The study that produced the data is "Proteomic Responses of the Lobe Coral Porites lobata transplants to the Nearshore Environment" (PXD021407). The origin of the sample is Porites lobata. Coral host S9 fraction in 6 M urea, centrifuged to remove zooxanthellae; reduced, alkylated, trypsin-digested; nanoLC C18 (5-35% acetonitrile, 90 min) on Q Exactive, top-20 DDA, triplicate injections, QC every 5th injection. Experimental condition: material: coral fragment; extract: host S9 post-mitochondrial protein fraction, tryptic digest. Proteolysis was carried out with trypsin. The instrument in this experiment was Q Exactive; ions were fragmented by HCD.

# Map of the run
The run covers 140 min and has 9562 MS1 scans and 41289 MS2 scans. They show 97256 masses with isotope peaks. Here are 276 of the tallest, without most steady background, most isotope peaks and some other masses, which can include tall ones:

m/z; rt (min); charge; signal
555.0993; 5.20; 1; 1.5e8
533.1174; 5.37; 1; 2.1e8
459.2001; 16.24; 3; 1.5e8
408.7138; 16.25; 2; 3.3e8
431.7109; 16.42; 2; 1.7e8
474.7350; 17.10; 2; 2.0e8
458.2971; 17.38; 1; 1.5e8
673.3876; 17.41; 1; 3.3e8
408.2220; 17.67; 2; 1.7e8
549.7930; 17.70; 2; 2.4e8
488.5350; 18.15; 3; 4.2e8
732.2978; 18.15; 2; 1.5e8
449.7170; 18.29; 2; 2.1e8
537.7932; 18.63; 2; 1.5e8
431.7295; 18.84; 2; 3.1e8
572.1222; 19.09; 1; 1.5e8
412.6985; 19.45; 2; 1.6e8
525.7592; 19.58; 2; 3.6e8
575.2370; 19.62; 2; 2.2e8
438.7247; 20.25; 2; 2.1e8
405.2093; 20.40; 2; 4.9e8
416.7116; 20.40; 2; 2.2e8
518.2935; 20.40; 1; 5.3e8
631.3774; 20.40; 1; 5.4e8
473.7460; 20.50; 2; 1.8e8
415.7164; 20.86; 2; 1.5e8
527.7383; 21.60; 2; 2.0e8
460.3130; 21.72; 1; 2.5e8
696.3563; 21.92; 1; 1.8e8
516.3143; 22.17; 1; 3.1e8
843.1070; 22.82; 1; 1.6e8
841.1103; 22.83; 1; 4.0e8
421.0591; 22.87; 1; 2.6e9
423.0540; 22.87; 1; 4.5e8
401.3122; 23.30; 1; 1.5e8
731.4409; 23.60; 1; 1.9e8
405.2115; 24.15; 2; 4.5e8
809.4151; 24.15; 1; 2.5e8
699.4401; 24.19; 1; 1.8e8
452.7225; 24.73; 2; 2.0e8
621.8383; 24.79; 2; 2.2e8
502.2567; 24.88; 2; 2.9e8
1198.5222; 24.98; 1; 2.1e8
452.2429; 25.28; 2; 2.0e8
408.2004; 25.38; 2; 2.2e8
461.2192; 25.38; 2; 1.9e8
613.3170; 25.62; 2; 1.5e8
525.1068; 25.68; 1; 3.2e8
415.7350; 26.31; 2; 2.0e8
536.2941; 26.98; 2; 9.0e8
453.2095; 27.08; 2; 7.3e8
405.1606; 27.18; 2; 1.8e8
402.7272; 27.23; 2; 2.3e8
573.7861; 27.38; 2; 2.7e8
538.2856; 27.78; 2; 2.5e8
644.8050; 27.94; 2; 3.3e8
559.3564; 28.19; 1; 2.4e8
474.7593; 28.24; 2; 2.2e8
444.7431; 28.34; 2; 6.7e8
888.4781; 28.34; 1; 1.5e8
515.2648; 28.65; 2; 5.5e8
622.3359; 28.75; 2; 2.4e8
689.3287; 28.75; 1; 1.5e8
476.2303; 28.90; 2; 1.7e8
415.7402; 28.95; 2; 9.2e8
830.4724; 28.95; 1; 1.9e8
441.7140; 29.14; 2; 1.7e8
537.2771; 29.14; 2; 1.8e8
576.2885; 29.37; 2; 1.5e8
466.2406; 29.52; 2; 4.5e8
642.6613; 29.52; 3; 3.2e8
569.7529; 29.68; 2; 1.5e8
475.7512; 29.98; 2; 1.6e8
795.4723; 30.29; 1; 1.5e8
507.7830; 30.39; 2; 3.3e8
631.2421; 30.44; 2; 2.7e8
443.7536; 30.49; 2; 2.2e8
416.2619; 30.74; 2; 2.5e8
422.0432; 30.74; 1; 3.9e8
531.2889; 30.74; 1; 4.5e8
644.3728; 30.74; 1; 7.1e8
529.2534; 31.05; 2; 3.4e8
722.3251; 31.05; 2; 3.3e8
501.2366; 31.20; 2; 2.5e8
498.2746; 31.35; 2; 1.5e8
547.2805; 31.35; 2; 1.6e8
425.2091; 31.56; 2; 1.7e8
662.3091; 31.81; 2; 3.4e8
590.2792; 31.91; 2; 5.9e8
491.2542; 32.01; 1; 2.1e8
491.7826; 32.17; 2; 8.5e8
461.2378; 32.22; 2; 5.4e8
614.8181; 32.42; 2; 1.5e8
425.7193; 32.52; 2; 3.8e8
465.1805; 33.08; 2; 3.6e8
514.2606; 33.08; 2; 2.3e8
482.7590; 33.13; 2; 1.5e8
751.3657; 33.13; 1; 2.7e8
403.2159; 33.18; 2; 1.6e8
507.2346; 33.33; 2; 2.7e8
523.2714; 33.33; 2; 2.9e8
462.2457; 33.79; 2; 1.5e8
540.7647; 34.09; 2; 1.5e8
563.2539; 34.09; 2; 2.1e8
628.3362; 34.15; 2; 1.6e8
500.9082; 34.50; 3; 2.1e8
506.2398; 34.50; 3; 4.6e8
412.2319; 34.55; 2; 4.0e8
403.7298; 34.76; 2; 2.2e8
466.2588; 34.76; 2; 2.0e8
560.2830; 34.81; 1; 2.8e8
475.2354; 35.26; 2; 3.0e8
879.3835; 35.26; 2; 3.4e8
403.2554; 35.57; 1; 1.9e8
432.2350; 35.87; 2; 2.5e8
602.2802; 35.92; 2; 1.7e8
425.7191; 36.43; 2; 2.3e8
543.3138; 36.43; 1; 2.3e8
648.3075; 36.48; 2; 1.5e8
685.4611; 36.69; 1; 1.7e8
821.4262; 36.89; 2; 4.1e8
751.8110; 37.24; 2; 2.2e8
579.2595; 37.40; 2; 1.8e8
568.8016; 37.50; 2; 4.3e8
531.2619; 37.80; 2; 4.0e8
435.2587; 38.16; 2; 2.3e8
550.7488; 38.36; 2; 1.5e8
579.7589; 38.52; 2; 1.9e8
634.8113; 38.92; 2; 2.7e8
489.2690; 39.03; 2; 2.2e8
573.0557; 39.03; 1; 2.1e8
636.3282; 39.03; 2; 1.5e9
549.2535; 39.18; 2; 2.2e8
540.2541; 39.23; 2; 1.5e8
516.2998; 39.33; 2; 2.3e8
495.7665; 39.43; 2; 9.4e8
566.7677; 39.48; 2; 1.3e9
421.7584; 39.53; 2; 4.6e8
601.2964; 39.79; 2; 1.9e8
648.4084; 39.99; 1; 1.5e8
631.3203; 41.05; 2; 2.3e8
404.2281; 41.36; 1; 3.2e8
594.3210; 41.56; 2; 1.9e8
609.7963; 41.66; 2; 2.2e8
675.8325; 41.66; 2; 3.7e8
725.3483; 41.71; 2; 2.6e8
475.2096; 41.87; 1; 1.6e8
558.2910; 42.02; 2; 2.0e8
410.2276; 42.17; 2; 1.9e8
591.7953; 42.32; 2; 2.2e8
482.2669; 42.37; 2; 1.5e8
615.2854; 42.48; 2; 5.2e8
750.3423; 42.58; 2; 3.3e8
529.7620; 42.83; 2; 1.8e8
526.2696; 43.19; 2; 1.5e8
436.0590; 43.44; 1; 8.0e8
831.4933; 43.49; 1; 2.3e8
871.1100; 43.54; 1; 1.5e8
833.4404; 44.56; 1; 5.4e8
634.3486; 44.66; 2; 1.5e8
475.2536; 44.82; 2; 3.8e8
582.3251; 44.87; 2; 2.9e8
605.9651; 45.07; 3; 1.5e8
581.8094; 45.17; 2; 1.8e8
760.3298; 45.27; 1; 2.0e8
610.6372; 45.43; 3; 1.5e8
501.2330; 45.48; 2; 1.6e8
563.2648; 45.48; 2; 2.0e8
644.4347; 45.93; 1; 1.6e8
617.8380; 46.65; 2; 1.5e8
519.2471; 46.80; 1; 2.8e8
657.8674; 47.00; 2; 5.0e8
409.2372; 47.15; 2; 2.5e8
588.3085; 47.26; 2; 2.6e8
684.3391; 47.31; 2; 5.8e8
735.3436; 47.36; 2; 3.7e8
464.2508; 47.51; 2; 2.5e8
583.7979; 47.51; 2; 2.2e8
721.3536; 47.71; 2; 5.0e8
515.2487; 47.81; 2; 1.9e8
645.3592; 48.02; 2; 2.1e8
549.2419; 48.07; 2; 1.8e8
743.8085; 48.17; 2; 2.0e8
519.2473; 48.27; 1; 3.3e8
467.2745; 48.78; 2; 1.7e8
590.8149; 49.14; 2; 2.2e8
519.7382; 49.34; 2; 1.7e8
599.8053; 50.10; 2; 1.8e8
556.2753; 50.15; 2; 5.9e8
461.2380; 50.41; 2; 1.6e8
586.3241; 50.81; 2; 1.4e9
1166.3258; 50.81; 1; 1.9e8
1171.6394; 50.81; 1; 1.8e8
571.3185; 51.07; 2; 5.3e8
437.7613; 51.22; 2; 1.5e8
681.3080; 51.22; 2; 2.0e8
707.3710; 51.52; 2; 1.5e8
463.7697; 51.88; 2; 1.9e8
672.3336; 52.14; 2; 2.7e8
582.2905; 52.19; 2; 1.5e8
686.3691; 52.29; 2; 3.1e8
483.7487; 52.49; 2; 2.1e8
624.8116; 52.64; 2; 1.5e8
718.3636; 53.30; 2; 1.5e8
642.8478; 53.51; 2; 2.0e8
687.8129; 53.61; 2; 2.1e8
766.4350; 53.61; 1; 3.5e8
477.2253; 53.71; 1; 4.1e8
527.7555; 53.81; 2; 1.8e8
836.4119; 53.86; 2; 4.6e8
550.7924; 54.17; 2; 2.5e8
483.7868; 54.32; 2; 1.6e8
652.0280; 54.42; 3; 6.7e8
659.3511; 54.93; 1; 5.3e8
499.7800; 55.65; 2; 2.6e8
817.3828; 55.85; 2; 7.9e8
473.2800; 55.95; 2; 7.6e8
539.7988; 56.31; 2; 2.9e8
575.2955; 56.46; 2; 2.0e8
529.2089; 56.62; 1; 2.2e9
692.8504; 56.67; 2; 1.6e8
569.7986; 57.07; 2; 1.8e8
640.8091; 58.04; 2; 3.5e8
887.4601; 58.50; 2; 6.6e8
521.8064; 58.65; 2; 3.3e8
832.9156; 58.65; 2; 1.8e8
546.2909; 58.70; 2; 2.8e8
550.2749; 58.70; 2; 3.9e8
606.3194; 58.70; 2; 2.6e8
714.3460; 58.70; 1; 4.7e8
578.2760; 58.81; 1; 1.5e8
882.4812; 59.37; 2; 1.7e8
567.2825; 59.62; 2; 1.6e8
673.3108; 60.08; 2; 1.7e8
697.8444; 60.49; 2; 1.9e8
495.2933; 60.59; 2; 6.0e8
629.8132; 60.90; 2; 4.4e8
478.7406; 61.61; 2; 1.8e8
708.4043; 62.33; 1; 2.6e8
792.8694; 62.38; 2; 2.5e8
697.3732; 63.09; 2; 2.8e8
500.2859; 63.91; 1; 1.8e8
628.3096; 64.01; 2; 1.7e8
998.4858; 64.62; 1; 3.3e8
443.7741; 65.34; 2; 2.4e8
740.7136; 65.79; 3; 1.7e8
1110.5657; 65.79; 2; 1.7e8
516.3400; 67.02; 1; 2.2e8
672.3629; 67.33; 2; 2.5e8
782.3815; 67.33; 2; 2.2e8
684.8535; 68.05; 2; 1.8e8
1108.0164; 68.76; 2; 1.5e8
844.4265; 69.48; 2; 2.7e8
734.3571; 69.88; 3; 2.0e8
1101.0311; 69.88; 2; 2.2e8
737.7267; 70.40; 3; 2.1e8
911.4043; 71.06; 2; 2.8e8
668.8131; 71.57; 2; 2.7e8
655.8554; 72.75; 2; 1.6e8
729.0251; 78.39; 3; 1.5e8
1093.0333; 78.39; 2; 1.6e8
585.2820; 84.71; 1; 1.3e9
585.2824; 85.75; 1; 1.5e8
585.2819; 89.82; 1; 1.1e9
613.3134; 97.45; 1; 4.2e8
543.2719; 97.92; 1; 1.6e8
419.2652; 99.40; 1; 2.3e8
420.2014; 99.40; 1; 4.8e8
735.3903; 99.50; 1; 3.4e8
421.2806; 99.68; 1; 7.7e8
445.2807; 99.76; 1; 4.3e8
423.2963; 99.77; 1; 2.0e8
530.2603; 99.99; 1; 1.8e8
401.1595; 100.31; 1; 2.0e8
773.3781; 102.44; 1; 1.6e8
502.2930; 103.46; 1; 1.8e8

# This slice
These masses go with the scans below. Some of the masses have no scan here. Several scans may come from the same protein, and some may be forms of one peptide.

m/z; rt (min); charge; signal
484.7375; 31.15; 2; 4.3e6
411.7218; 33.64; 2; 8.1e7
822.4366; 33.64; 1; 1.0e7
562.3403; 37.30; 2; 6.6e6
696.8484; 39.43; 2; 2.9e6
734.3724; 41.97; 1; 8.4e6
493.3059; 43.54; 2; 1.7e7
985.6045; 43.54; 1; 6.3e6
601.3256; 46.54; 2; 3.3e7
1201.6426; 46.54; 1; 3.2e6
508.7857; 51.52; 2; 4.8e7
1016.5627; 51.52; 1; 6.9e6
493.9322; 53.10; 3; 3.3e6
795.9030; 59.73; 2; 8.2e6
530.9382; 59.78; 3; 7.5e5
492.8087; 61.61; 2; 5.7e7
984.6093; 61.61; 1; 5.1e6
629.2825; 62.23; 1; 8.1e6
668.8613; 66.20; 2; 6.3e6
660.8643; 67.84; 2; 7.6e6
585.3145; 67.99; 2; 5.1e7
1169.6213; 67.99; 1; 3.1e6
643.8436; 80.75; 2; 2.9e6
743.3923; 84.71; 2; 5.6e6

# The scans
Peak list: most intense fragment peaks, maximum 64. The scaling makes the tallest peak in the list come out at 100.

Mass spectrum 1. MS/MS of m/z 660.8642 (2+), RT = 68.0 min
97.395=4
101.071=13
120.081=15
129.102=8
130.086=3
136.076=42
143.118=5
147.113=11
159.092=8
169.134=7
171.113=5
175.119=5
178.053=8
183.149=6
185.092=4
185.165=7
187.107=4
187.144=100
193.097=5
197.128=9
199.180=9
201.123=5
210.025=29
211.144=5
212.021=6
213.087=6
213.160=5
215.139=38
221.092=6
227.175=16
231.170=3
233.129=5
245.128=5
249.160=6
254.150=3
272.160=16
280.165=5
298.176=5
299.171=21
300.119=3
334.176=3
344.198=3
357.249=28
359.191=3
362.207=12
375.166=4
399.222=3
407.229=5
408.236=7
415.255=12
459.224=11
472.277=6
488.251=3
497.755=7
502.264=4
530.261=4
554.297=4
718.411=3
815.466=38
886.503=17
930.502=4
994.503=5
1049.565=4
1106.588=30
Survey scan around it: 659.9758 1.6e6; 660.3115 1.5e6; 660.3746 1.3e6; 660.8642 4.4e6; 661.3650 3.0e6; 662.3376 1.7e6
Marked peaks: y1 147.113; y3 357.249; y4 472.277; y6 718.411; y7 815.466; y7 2+ 408.236; y8 886.503; y9 1049.565; y10 1106.588; b2 215.139; b3 272.160; y1-H2O 129.102; y1-NH3 130.086; b2-H2O 197.128; b3-H2O 254.150; b5-H2O 488.251; a2 187.144; internal-LG-CO 143.118; internal-LG 171.113; internal-PI-CO 183.149; internal-DP-CO 185.092; internal-GY-CO 193.097; internal-PI 211.144; internal-DP 213.087; internal-GY 221.092; internal-PF 245.128; internal-LGY 334.176; internal-PFV 344.198; internal-PFVD 459.224; Imm-F 120.081; Imm-Y 136.076
Candidate sequences:
  TLGYAPFVDPIK (0.99)

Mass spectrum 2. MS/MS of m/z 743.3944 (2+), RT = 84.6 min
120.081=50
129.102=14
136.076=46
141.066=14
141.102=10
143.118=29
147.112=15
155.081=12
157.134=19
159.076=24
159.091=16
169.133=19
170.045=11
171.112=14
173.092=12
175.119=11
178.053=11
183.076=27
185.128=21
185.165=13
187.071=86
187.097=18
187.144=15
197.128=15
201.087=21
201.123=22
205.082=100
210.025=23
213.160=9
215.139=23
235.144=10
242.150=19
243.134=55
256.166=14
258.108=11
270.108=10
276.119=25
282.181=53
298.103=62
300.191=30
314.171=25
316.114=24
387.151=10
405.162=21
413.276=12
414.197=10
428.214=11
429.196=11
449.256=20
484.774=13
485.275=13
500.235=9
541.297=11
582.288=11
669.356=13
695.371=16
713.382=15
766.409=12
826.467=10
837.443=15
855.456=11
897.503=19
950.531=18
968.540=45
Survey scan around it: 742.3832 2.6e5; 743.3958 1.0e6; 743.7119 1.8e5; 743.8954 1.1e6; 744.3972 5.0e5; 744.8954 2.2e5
Marked peaks: y2 205.082; y3 276.119; y4 405.162; b2 201.123; b3 300.191; b4 413.276; b7 713.382; b8 826.467; b9 897.503; b10 968.540; y2-H2O 187.071; y3-H2O 258.108; y4-H2O 387.151; y5-H2O 500.235; b3-H2O 282.181; b7-H2O 695.371; b10-H2O 950.531; internal-IAA 256.166; internal-EAD-H2O 298.103; internal-AIE 314.171; internal-EAD 316.114; internal-IQGD 414.197; internal-IEAD 429.196
Candidate sequences:
  LSVIQGDIAAIEADA (0.99)

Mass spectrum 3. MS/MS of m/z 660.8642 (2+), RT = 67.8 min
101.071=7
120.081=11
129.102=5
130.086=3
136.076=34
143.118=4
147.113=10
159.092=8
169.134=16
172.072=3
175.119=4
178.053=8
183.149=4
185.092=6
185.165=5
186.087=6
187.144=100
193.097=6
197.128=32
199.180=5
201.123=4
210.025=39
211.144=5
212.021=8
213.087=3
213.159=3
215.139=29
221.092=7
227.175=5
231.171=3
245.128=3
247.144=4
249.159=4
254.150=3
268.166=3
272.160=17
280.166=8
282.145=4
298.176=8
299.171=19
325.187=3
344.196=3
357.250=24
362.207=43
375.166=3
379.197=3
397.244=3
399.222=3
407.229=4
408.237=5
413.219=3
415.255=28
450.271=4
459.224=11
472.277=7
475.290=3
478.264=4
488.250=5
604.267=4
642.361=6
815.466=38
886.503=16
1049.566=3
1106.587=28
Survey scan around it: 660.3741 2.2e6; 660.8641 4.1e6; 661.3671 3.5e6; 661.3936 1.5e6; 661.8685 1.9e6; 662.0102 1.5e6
The same precursor as scan 1 and at about the same time. The peaks in common include scan 1's y1, y3, y4, y7, y7 2+, y8, y9 and y10.
Marked peaks: y1 147.113; y3 357.250; y4 472.277; y7 815.466; y7 2+ 408.237; y8 886.503; y9 1049.566; y10 1106.587; b2 215.139; b3 272.160; y1-H2O 129.102; y1-NH3 130.086; b2-H2O 197.128; b3-H2O 254.150; b5-H2O 488.250; a2 187.144; internal-PI-CO 183.149; internal-DP-CO 185.092; internal-GY-CO 193.097; internal-PI 211.144; internal-DP 213.087; internal-GY 221.092; internal-PF 245.128; internal-FV 247.144; internal-PFV 344.196; internal-PFVD 459.224; Imm-F 120.081; Imm-Y 136.076
Candidate sequences:
  TLGYAPFVDPIK (0.99)

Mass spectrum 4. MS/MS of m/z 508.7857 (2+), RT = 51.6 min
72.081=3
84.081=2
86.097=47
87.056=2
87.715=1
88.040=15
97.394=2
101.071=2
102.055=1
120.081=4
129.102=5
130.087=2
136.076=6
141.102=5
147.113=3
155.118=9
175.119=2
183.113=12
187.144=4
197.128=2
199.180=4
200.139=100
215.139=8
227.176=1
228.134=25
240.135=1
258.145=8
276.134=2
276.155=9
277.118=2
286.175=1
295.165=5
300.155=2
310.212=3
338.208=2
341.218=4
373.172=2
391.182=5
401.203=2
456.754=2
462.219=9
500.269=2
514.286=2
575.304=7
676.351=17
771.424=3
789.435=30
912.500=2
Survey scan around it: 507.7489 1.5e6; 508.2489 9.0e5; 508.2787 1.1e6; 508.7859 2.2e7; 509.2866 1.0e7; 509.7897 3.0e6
Marked peaks: y1 147.113; y2 276.155; y3 391.182; y4 462.219; y5 575.304; y6 676.351; y7 789.435; b2 228.134; b3 341.218; y1-H2O 129.102; y1-NH3 130.087; y2-H2O 258.145; y3-H2O 373.172; y7-H2O 771.424; a1 87.056; a2 200.139; precursor-NH3 2+ 500.269; internal-LT-CO 187.144; internal-LT-H2O 197.128; internal-IL-CO 199.180; internal-LT 215.139; internal-IL 227.176; internal-TLA 286.175; internal-LAD 300.155; internal-TLAD 401.203; Imm-K-NH3 84.081; Imm-L/I 86.097; Imm-D 88.040; Imm-E 102.055
Candidate sequences:
  NILTLADEK (0.99)

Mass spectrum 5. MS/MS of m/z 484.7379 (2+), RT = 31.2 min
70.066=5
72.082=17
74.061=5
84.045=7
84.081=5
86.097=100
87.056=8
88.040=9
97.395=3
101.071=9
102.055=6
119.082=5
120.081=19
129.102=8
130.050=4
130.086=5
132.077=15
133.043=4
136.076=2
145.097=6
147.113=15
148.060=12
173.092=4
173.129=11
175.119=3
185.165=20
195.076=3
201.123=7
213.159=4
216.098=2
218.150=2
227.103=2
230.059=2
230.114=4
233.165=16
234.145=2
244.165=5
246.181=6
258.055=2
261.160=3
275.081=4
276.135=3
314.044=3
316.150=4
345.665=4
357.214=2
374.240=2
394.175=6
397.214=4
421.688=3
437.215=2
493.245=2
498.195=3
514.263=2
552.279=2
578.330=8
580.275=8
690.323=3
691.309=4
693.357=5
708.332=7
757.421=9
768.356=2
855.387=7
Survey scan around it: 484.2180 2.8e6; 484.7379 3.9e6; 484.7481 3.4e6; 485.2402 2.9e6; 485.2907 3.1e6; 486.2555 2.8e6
Marked peaks: y1 148.060; y5 552.279; y7 768.356; y8 855.387; b2 201.123; b7 708.332; y1-H2O 130.050; y4-H2O 397.214; b7-H2O 690.323; b7-H2O 2+ 345.665; a2 173.129; Imm-P 70.066; Imm-E-H2O 84.045; Imm-L/I 86.097; Imm-E 102.055
Candidate sequences:
  LSESHGPLE (0.75)

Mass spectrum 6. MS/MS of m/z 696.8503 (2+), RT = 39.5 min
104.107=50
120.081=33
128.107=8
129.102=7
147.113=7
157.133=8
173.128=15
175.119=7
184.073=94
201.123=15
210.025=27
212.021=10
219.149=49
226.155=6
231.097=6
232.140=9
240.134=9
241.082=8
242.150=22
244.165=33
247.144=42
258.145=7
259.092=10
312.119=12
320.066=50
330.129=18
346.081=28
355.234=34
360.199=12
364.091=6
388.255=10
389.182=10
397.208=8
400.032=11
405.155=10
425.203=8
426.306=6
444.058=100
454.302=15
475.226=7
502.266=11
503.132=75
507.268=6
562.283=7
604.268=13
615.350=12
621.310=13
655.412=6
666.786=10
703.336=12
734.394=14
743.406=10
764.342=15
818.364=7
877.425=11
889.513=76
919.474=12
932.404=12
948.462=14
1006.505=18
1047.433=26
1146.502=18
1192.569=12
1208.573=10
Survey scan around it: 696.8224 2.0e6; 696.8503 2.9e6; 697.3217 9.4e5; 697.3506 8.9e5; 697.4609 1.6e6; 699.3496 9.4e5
Marked peaks: y1 175.119; y2 232.140; y3 360.199; y4 507.268; y5 621.310; y6 734.394; y8 919.474; y9 1006.505; y11 1192.569; b2 201.123; b3 258.145; b3-H2O 240.134; a2 173.128; Imm-F 120.081
Candidate sequences:
  VTGESGQLNFQGR (0.90)

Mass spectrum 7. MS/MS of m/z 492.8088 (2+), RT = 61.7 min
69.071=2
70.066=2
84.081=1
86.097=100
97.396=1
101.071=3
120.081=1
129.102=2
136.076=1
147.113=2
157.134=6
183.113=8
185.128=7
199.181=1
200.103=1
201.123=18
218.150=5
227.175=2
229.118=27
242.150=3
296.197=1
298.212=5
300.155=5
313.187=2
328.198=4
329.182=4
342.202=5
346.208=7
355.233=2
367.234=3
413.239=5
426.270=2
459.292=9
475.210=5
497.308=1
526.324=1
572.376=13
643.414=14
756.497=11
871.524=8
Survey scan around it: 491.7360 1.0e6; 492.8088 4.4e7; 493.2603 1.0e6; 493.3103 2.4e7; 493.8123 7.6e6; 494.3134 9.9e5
Marked peaks: y1 147.113; y2 218.150; y3 346.208; y4 459.292; y5 572.376; y6 643.414; y7 756.497; y8 871.524; b2 229.118; b3 342.202; b4 413.239; b5 526.324; y1-H2O 129.102; y3-H2O 328.198; y3-NH3 329.182; a2 201.123; internal-LA-CO 157.134; internal-LA 185.128; internal-LL-CO 199.181; internal-QA 200.103; internal-LL 227.175; internal-LQ 242.150; internal-LAL 298.212; internal-DLA 300.155; internal-LQA 313.187; internal-LLQ 355.233; internal-ALLQ 426.270; Imm-K-NH3 84.081; Imm-L/I 86.097; Imm-Q 101.071
Candidate sequences:
  IDLALLQAK (0.99)

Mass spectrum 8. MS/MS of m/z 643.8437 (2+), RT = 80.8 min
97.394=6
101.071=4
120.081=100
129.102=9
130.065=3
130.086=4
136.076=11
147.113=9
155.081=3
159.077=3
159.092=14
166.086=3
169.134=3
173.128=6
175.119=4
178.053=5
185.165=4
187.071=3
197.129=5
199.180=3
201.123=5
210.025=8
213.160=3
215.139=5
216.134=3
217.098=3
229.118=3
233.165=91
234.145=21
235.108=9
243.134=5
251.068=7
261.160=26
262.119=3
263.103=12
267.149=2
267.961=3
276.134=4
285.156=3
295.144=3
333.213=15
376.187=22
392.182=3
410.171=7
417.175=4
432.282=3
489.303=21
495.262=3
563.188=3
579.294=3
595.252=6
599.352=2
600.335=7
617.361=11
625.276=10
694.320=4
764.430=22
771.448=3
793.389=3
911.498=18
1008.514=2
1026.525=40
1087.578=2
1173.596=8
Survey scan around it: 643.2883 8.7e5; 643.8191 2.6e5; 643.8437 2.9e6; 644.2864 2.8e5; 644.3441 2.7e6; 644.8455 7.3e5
Marked peaks: none
Candidate sequences: unidentified

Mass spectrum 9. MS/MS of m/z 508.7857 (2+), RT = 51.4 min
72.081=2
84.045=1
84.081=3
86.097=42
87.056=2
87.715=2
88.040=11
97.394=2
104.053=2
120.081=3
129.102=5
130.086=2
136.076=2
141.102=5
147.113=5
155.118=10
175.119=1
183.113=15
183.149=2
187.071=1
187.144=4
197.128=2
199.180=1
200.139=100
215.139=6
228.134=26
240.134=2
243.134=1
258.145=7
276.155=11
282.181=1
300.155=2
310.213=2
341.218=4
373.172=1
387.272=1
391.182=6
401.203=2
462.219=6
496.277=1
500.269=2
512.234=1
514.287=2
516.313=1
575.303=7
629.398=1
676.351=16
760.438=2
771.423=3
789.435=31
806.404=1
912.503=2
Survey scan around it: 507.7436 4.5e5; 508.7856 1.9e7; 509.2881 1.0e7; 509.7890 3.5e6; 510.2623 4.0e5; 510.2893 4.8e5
Same precursor as scan 4 and at about the same time. Recurring here: that scan's b3, y1, y2, y3, y4, y5, y6 and y7.
Marked peaks: y1 147.113; y2 276.155; y3 391.182; y4 462.219; y5 575.303; y6 676.351; y7 789.435; b2 228.134; b3 341.218; y1-H2O 129.102; y1-NH3 130.086; y2-H2O 258.145; y3-H2O 373.172; y7-H2O 771.423; a1 87.056; a2 200.139; precursor-NH3 2+ 500.269; internal-AD 187.071; internal-LT-CO 187.144; internal-LT-H2O 197.128; internal-LT 215.139; internal-LAD 300.155; internal-TLAD 401.203; Imm-E-H2O 84.045; Imm-K-NH3 84.081; Imm-L/I 86.097; Imm-D 88.040
Candidate sequences:
  NILTLADEK (0.99)
Probably co-isolated: QEMLEIVR, 2+, precursor 509.27. Ions: y1 175.119; y3 387.272; y4 516.313; y5 629.398; y6 760.438

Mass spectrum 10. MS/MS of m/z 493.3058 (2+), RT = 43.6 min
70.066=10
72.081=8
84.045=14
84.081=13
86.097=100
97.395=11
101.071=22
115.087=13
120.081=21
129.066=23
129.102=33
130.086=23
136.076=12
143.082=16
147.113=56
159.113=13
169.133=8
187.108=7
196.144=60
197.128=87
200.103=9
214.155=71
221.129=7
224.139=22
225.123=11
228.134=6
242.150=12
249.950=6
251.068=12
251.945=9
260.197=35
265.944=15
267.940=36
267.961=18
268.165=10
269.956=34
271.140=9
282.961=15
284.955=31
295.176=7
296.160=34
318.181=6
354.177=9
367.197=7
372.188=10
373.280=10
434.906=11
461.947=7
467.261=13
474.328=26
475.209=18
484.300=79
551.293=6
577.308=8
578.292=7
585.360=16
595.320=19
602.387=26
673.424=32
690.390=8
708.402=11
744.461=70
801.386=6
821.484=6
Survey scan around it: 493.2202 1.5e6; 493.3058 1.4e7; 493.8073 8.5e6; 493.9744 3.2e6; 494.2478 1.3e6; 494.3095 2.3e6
Marked peaks: y1 147.113; y2 260.197; y3 373.280; y4 474.328; y5 602.387; y6 673.424; y7 744.461; b2 242.150; y1-H2O 129.102; y1-NH3 130.086; y5-NH3 585.360; b2-H2O 224.139; b2-NH3 225.123; b3-H2O 295.176; b3-NH3 296.160; b4-NH3 367.197; b6-H2O 595.320; b7-H2O 708.402; b8-H2O 821.484; a1 101.071; a2 214.155; precursor-H2O 2+ 484.300; internal-AA-CO 115.087; internal-AA 143.082; internal-AQ 200.103; internal-AAQ 271.140; internal-AAQT 372.188; Imm-Q-NH3 84.045; Imm-K-NH3 84.081; Imm-L/I 86.097
Candidate sequences:
  QIAAQTILK (0.99)

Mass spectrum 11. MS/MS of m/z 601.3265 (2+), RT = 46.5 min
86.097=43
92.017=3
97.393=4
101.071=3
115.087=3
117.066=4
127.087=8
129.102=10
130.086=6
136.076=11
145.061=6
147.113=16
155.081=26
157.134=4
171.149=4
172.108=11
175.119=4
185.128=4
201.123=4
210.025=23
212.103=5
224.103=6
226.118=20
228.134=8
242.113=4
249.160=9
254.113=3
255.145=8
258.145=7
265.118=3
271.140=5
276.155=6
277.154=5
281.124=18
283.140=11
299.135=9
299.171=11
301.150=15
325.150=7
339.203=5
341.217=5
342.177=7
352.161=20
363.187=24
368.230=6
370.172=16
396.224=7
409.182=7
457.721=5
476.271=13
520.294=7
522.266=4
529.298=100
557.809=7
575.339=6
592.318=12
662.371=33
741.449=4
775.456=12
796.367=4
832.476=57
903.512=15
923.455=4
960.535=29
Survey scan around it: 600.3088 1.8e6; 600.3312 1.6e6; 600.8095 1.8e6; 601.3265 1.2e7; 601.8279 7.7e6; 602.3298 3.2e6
Marked peaks: y1 147.113; y2 276.155; y3 363.187; y4 476.271; y5 575.339; y6 662.371; y7 775.456; y8 832.476; y9 903.512; y10 960.535; y11 2+ 529.298; y12 2+ 557.809; b2 145.061; b3 242.113; b4 299.135; b5 370.172; y1-H2O 129.102; y1-NH3 130.086; y2-H2O 258.145; y11-H2O 2+ 520.294; b3-H2O 224.103; b4-H2O 281.124; b5-H2O 352.161; b6-H2O 409.182; b7-H2O 522.266; a2 117.066; a4 271.140; a5 342.177; precursor-H2O 2+ 592.318; internal-GP-CO 127.087; internal-GP 155.081; internal-IS 201.123; internal-GPG 212.103; internal-PGA 226.118; internal-GPGA 283.140; internal-GAGI 299.171; internal-PGAGI 396.224; Imm-L/I 86.097
Candidate sequences:
  SGPGAGISVLSEK (0.99)

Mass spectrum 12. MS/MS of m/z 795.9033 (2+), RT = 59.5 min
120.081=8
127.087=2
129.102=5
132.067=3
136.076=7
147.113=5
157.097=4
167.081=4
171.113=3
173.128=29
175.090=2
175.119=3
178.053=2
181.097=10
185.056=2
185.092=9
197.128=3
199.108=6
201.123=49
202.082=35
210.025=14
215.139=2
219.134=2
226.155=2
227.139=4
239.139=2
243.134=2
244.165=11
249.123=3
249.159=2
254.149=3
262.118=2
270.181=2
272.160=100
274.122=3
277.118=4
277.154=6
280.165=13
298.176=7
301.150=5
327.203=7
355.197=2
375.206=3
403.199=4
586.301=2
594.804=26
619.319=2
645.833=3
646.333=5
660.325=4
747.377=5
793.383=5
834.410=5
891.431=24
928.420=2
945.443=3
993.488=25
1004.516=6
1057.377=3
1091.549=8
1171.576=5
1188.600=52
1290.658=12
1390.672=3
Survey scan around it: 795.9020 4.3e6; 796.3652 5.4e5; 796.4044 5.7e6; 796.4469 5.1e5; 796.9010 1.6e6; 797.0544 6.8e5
Marked peaks: y1 147.113; y2 244.165; y5 619.319; y7 747.377; y8 834.410; y9 891.431; y10 1004.516; y11 1091.549; y12 1188.600; y12 2+ 594.804; y13 2+ 660.325; y14 1390.672; b2 201.123; b3 272.160; b4 403.199; y1-H2O 129.102; y2-H2O 226.155; y2-NH3 227.139; y12-NH3 1171.576; b3-H2O 254.149; a2 173.128; a4 375.206; internal-PS-CO 157.097; internal-PS-H2O 167.081; internal-IG 171.113; internal-PS 185.092; internal-GSG 202.082; internal-NF 262.118; internal-PSI-H2O 280.165; internal-PSI 298.176; internal-PSIG 355.197; Imm-F 120.081
Candidate sequences:
  SIAMPSIGSGANNFPK (0.99)

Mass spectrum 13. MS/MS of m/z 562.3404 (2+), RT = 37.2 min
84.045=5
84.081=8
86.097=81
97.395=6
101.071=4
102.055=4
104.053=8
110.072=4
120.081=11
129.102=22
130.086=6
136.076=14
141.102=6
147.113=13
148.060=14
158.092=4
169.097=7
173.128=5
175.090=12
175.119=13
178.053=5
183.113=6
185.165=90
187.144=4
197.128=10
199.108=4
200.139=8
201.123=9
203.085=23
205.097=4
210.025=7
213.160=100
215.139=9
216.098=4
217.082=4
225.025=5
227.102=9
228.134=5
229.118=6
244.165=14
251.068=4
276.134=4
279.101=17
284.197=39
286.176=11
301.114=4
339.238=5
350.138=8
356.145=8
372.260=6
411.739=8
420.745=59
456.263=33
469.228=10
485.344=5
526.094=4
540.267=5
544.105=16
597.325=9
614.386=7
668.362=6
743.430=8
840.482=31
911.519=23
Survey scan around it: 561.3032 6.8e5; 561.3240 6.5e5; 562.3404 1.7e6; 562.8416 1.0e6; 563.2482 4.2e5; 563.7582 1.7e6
Marked peaks: y1 147.113; y2 244.165; y3 372.260; y4 485.344; y5 614.386; y6 743.430; y7 840.482; y7 2+ 420.745; y8 911.519; y8 2+ 456.263; b2 213.160; b3 284.197; y1-H2O 129.102; y1-NH3 130.086; y7-H2O 2+ 411.739; a2 185.165; internal-AP-CO 141.102; internal-AP 169.097; internal-PE-CO 199.108; internal-PE 227.102; internal-LKP 339.238; internal-PEE 356.145; internal-PEEL 469.228; internal-PEELK 597.325; Imm-E-H2O 84.045; Imm-K-NH3 84.081; Imm-L/I 86.097; Imm-E 102.055
Candidate sequences:
  LVAPEELKPK (0.99)

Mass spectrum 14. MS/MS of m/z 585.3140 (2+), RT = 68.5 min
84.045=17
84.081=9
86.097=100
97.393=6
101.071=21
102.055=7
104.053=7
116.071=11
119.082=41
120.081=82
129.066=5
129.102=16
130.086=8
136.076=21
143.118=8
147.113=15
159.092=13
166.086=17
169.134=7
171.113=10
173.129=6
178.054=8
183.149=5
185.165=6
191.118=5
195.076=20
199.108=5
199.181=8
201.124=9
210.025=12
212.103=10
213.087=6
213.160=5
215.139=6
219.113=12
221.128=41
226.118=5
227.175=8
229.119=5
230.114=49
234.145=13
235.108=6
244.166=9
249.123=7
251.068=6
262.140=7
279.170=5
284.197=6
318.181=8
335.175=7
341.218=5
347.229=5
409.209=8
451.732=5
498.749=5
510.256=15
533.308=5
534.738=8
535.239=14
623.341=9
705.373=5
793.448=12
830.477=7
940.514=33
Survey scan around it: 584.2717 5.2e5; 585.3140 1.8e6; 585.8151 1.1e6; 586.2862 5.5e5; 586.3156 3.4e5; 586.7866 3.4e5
Marked peaks: y1 147.113; y2 262.140; y3 409.209; y4 510.256; y5 623.341; y7 793.448; y8 940.514; b2 230.114; y1-H2O 129.102; y1-NH3 130.086; b2-H2O 212.103; b2-NH3 213.087; internal-GL-CO 143.118; internal-GL 171.113; internal-LI-CO 199.181; internal-IT 215.139; internal-TF-CO 221.128; internal-LI 227.175; internal-TF 249.123; internal-GLI 284.197; internal-FGL 318.181; Imm-Q-NH3 84.045; Imm-K-NH3 84.081; Imm-L/I 86.097; Imm-Q 101.071; Imm-F 120.081
Candidate sequences:
  TQFGLITFDK (0.99)

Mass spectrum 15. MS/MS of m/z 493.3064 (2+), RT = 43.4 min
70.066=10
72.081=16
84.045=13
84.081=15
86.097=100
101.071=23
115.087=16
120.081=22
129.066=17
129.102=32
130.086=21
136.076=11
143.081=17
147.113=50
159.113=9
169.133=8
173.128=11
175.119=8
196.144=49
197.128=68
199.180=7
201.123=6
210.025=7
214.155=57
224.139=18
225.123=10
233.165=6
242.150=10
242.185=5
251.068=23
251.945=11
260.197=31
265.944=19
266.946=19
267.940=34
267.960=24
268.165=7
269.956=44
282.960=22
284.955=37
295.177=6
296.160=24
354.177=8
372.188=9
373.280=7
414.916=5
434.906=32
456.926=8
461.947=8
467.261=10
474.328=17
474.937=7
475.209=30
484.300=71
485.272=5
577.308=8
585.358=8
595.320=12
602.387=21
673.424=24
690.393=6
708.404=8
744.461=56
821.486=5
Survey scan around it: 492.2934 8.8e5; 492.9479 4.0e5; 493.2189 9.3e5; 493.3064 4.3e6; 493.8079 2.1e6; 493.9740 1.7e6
The same precursor as scan 10 and at about the same time. The peaks in common include that scan's b2, y1, y2, y3, y4, y5, y6 and y7.
Marked peaks: y1 147.113; y2 260.197; y3 373.280; y4 474.328; y5 602.387; y6 673.424; y7 744.461; b2 242.150; y1-H2O 129.102; y1-NH3 130.086; y2-H2O 242.185; y5-NH3 585.358; b2-H2O 224.139; b2-NH3 225.123; b3-H2O 295.177; b3-NH3 296.160; b6-H2O 595.320; b7-H2O 708.404; b8-H2O 821.486; a1 101.071; a2 214.155; precursor-H2O 2+ 484.300; internal-AA-CO 115.087; internal-AA 143.081; internal-AAQT 372.188; Imm-Q-NH3 84.045; Imm-K-NH3 84.081; Imm-L/I 86.097
Candidate sequences:
  QIAAQTILK (0.99)

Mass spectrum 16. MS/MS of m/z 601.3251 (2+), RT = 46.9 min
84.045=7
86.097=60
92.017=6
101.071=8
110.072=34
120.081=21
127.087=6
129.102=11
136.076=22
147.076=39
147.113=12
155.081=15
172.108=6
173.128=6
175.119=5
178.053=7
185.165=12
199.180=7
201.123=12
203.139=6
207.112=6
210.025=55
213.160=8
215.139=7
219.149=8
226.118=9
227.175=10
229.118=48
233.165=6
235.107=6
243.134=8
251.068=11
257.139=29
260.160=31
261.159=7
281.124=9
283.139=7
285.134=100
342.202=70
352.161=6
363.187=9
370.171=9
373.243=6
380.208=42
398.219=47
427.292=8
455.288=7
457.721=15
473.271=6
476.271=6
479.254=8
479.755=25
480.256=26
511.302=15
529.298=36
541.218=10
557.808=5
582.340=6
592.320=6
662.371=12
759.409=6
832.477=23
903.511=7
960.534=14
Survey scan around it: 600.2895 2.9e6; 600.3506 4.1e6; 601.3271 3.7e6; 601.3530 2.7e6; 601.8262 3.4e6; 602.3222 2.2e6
Same precursor as scan 11 and at about the same time. Recurring here: that scan's y3, y4, y6, y8, y9, y10, y11 2+ and y12 2+.
Marked peaks: y1 147.113; y3 363.187; y4 476.271; y6 662.371; y8 832.477; y9 903.511; y10 960.534; y11 2+ 529.298; y12 2+ 557.808; b5 370.171; y1-H2O 129.102; b4-H2O 281.124; b5-H2O 352.161; precursor-H2O 2+ 592.320; Imm-E-H2O 84.045; Imm-L/I 86.097
Candidate sequences:
  SGPGAGISVLSEK (0.99)

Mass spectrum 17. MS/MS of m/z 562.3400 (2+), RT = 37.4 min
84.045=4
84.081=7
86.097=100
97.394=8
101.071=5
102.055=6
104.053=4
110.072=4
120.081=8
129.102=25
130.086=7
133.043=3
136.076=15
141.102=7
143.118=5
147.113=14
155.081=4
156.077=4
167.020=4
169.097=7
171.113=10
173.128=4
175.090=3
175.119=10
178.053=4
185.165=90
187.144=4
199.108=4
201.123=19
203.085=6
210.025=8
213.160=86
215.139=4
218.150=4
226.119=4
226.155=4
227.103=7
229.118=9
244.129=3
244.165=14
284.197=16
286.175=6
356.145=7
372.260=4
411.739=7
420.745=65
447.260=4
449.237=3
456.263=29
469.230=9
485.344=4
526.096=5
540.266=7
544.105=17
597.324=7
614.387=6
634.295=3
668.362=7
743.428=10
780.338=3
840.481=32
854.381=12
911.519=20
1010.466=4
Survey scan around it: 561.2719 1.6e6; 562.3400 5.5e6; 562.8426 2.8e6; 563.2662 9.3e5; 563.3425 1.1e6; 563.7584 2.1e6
The same precursor as scan 13 and at about the same time. Shared peaks include that scan's y3, y4, y5, y6, y7, y7 2+, y8 and y8 2+.
Marked peaks: y1 147.113; y2 244.165; y3 372.260; y4 485.344; y5 614.387; y6 743.428; y7 840.481; y7 2+ 420.745; y8 911.519; y8 2+ 456.263; b2 213.160; b3 284.197; y1-H2O 129.102; y1-NH3 130.086; y2-H2O 226.155; y7-H2O 2+ 411.739; y8-H2O 2+ 447.260; a2 185.165; internal-AP-CO 141.102; internal-VA-CO 143.118; internal-AP 169.097; internal-VA 171.113; internal-PE-CO 199.108; internal-PE 227.103; internal-PEE 356.145; internal-PEEL 469.230; internal-PEELK 597.324; Imm-E-H2O 84.045; Imm-K-NH3 84.081; Imm-L/I 86.097; Imm-E 102.055
Candidate sequences:
  LVAPEELKPK (0.99)

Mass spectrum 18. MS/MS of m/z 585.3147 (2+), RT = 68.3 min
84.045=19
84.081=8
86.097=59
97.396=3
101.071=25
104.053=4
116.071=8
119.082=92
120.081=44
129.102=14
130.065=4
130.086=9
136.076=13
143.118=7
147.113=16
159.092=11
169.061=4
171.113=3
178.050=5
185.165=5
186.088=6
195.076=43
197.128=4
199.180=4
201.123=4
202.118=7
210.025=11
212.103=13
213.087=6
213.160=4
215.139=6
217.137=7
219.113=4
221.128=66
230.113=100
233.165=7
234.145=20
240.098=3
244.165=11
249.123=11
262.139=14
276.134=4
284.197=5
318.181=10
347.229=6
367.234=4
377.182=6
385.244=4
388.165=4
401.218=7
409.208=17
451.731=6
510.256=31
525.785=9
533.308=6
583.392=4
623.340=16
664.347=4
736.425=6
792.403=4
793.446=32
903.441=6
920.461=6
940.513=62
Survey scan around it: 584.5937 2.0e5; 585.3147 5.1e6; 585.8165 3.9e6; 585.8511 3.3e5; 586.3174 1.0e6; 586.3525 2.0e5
Same precursor as scan 14 and at about the same time. Recurring here: that scan's b2, y1, y2, y3, y4, y5, y7 and y8.
Marked peaks: y1 147.113; y2 262.139; y3 409.208; y4 510.256; y5 623.340; y6 736.425; y7 793.446; y8 940.513; b2 230.113; b3 377.182; y1-H2O 129.102; y1-NH3 130.086; y9-H2O 2+ 525.785; b2-H2O 212.103; b2-NH3 213.087; a2 202.118; internal-GL-CO 143.118; internal-GL 171.113; internal-IT-H2O 197.128; internal-IT 215.139; internal-TF-CO 221.128; internal-TF 249.123; internal-QF 276.134; internal-GLI 284.197; internal-FGL 318.181; internal-GLIT 385.244; Imm-Q-NH3 84.045; Imm-K-NH3 84.081; Imm-L/I 86.097; Imm-Q 101.071; Imm-F 120.081
Candidate sequences:
  TQFGLITFDK (0.99)

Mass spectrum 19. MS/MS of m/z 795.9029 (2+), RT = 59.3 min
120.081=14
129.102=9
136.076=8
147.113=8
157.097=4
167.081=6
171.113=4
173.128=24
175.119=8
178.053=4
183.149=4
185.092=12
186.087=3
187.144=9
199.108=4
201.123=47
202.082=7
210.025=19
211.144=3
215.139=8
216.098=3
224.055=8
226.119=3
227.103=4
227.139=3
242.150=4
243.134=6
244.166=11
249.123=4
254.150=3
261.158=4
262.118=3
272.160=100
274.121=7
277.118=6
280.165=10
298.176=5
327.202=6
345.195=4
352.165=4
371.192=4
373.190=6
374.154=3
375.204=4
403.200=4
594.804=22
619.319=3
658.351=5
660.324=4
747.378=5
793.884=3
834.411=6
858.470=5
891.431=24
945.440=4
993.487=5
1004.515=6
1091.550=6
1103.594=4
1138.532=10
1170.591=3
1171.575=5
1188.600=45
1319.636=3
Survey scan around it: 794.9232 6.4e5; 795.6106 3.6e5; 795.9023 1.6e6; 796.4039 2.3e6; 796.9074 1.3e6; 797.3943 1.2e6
Same precursor as scan 12 and at about the same time. The peaks in common include that scan's y7, y8, y9, y10, y11, y12, y12 2+ and y13 2+.
Marked peaks: y1 147.113; y2 244.166; y5 619.319; y7 747.378; y8 834.411; y9 891.431; y10 1004.515; y11 1091.550; y12 1188.600; y12 2+ 594.804; y13 1319.636; y13 2+ 660.324; b2 201.123; b3 272.160; b4 403.200; y1-H2O 129.102; y2-NH3 227.139; y12-H2O 1170.591; y12-NH3 1171.575; b3-H2O 254.150; a2 173.128; a4 375.204; internal-PS-CO 157.097; internal-PS-H2O 167.081; internal-IG 171.113; internal-PS 185.092; internal-AN 186.087; internal-GSG 202.082; internal-SGA 216.098; internal-NF 262.118; internal-PSI-H2O 280.165; internal-PSI 298.176; Imm-F 120.081
Candidate sequences:
  SIAMPSIGSGANNFPK (0.99)

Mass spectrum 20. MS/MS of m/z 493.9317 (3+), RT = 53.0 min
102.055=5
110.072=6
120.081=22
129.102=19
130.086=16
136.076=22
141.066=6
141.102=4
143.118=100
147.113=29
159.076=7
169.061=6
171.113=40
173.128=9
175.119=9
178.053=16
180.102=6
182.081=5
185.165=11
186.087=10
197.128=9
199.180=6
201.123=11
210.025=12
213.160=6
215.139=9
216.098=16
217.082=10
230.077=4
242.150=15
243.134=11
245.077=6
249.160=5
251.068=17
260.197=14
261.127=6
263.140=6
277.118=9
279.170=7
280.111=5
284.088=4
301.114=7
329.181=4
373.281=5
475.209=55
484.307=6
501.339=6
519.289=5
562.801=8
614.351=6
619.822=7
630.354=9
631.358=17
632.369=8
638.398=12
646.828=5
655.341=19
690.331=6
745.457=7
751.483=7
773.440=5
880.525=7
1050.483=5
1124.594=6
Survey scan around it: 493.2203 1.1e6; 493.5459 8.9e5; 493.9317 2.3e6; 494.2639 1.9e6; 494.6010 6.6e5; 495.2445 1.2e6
Marked peaks: y1 147.113; y2 260.197; y3 373.281; y4 501.339; y5 638.398; y6 751.483; y7 880.525; y9 1124.594; y9 2+ 562.801; y10 2+ 619.822; y11 2+ 655.341; b2 171.113; b3 242.150; y1-H2O 129.102; y1-NH3 130.086; y11-NH3 2+ 646.828; a2 143.118; internal-AN 186.087; internal-EL-CO 215.139; internal-DE-CO 217.082; internal-ND 230.077; internal-EL 243.134; internal-DE 245.077; internal-AND 301.114; Imm-E 102.055; Imm-H 110.072
Candidate sequences:
  AVANDEELHQLLK (0.99)

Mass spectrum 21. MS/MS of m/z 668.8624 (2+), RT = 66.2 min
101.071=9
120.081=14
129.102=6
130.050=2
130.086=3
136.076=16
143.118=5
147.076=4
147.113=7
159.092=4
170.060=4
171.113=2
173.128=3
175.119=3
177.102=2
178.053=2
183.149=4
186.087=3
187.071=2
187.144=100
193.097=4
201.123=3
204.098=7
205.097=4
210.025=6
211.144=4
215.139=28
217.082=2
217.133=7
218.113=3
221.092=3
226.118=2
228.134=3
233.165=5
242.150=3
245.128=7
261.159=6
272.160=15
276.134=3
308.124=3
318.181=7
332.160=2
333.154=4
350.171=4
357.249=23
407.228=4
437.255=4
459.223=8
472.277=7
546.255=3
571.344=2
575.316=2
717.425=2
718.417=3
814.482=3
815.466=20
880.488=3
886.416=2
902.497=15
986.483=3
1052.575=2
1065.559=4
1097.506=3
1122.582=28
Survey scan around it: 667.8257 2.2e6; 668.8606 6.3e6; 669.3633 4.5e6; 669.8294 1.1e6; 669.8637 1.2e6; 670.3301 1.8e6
Marked peaks: none
Candidate sequences: no peptide assigned

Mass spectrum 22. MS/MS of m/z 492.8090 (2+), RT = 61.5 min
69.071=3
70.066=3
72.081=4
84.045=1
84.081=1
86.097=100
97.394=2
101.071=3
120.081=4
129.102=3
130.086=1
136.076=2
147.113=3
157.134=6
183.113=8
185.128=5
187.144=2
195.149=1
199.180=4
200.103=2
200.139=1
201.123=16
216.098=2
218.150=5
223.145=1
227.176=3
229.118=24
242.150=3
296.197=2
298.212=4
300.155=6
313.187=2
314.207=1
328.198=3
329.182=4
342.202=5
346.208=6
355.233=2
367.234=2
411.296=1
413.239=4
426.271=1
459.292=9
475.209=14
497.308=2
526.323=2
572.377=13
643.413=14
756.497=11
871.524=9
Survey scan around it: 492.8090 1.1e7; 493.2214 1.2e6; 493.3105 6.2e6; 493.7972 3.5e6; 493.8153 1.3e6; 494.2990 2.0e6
Same precursor as scan 7 and at about the same time. The peaks in common include scan 7's y1, y2, y3, y4, y5, y6, y7 and y8.
Marked peaks: y1 147.113; y2 218.150; y3 346.208; y4 459.292; y5 572.377; y6 643.413; y7 756.497; y8 871.524; b2 229.118; b3 342.202; b4 413.239; b5 526.323; y1-H2O 129.102; y1-NH3 130.086; y2-H2O 200.139; y3-H2O 328.198; y3-NH3 329.182; a2 201.123; a3 314.207; internal-LA-CO 157.134; internal-LA 185.128; internal-LL-CO 199.180; internal-QA 200.103; internal-LL 227.176; internal-LQ 242.150; internal-LAL 298.212; internal-DLA 300.155; internal-LQA 313.187; internal-LLQ 355.233; internal-LALL 411.296; internal-ALLQ 426.271; Imm-Q-NH3 84.045; Imm-K-NH3 84.081; Imm-L/I 86.097; Imm-Q 101.071
Candidate sequences:
  IDLALLQAK (0.99)

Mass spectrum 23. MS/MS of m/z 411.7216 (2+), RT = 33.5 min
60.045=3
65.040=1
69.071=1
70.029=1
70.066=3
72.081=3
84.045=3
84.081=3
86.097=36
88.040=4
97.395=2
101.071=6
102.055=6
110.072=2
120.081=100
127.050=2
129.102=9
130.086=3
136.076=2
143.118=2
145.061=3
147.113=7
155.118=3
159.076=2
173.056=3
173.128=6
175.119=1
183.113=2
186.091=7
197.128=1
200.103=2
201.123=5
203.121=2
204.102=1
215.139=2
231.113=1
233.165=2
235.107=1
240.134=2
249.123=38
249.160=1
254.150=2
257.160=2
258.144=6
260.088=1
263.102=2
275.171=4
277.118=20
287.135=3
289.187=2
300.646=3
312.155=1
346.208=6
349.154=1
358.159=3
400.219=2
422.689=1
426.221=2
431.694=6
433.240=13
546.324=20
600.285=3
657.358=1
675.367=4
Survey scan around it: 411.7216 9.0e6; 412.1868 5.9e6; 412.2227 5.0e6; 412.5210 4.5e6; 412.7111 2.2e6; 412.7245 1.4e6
Marked peaks: y1 147.113; y2 275.171; y3 346.208; y4 433.240; y5 546.324; y6 675.367; b2 277.118; y1-H2O 129.102; y1-NH3 130.086; y2-H2O 257.160; y2-NH3 258.144; y6-H2O 657.358; a2 249.123; internal-SA 159.076; internal-IS-CO 173.128; internal-IS-H2O 183.113; internal-AQ 200.103; internal-IS 201.123; internal-SAQ 287.135; internal-ISAQ 400.219; Imm-S 60.045; Imm-E-H2O 84.045; Imm-K-NH3 84.081; Imm-L/I 86.097; Imm-Q 101.071; Imm-E 102.055; Imm-F 120.081
Candidate sequences:
  FEISAQK (0.95)

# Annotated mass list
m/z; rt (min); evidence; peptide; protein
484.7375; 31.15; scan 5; LSESHGPLE (uncertain); Macro domain-containing protein (A0ABN8Q2Z4), if the peptide is right
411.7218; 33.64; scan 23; FEISAQK; VWFA domain-containing protein (A0ABN8RJB8)
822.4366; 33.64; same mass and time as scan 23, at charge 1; FEISAQK; VWFA domain-containing protein (A0ABN8RJB8)
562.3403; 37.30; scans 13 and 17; LVAPEELKPK; Macro domain-containing protein (A0ABN8Q2Z4)
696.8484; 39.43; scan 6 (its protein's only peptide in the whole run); VTGESGQLNFQGR; MHC class I antigen (A0ABN8PSU6) (rests on one peptide)
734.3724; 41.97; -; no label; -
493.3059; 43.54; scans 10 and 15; QIAAQTILK; Macro domain-containing protein (A0ABN8Q2Z4)
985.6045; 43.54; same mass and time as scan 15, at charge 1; QIAAQTILK; Macro domain-containing protein (A0ABN8Q2Z4)
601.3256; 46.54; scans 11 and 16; SGPGAGISVLSEK; Macro domain-containing protein (A0ABN8Q2Z4)
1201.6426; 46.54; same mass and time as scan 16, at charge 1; SGPGAGISVLSEK; Macro domain-containing protein (A0ABN8Q2Z4)
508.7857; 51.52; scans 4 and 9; NILTLADEK; Macro domain-containing protein (A0ABN8Q2Z4)
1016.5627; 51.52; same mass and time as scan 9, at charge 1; NILTLADEK; Macro domain-containing protein (A0ABN8Q2Z4)
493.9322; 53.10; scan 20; AVANDEELHQLLK; Macro domain-containing protein (A0ABN8Q2Z4)
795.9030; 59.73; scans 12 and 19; SIAMPSIGSGANNFPK; Macro domain-containing protein (A0ABN8Q2Z4)
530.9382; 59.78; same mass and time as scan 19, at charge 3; SIAMPSIGSGANNFPK; Macro domain-containing protein (A0ABN8Q2Z4)
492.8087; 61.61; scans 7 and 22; IDLALLQAK; VWFA domain-containing protein (A0ABN8RJB8)
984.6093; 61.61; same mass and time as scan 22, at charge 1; IDLALLQAK; VWFA domain-containing protein (A0ABN8RJB8)
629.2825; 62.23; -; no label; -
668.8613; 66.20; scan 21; no label; -
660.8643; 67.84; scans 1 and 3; TLGYAPFVDPIK; VWFA domain-containing protein (A0ABN8RJB8)
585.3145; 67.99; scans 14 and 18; TQFGLITFDK; VWFA domain-containing protein (A0ABN8RJB8)
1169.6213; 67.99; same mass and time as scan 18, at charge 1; TQFGLITFDK; VWFA domain-containing protein (A0ABN8RJB8)
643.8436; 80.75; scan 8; no label; -
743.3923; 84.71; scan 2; LSVIQGDIAAIEADA; Macro domain-containing protein (A0ABN8Q2Z4)

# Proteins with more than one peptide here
- Scans 1, 3, 7, 14, 18, 22 and 23: 4 peptides of VWFA domain-containing protein (PLOB_00021914, A0ABN8RJB8). These scans cover residues 57-73, 98-106 and 187-198 of its 258 residues.
- Scans 2, 4, 9, 10, 11, 12, 13, 15, 16, 17, 19 and 20: 7 peptides of Macro domain-containing protein (PLOB_00001435, A0ABN8Q2Z4). These scans cover residues 534-546, 572-581, 632-644, 652-666, 749-757 and 761-785 of its 824 residues. Scan 5 may belong here too.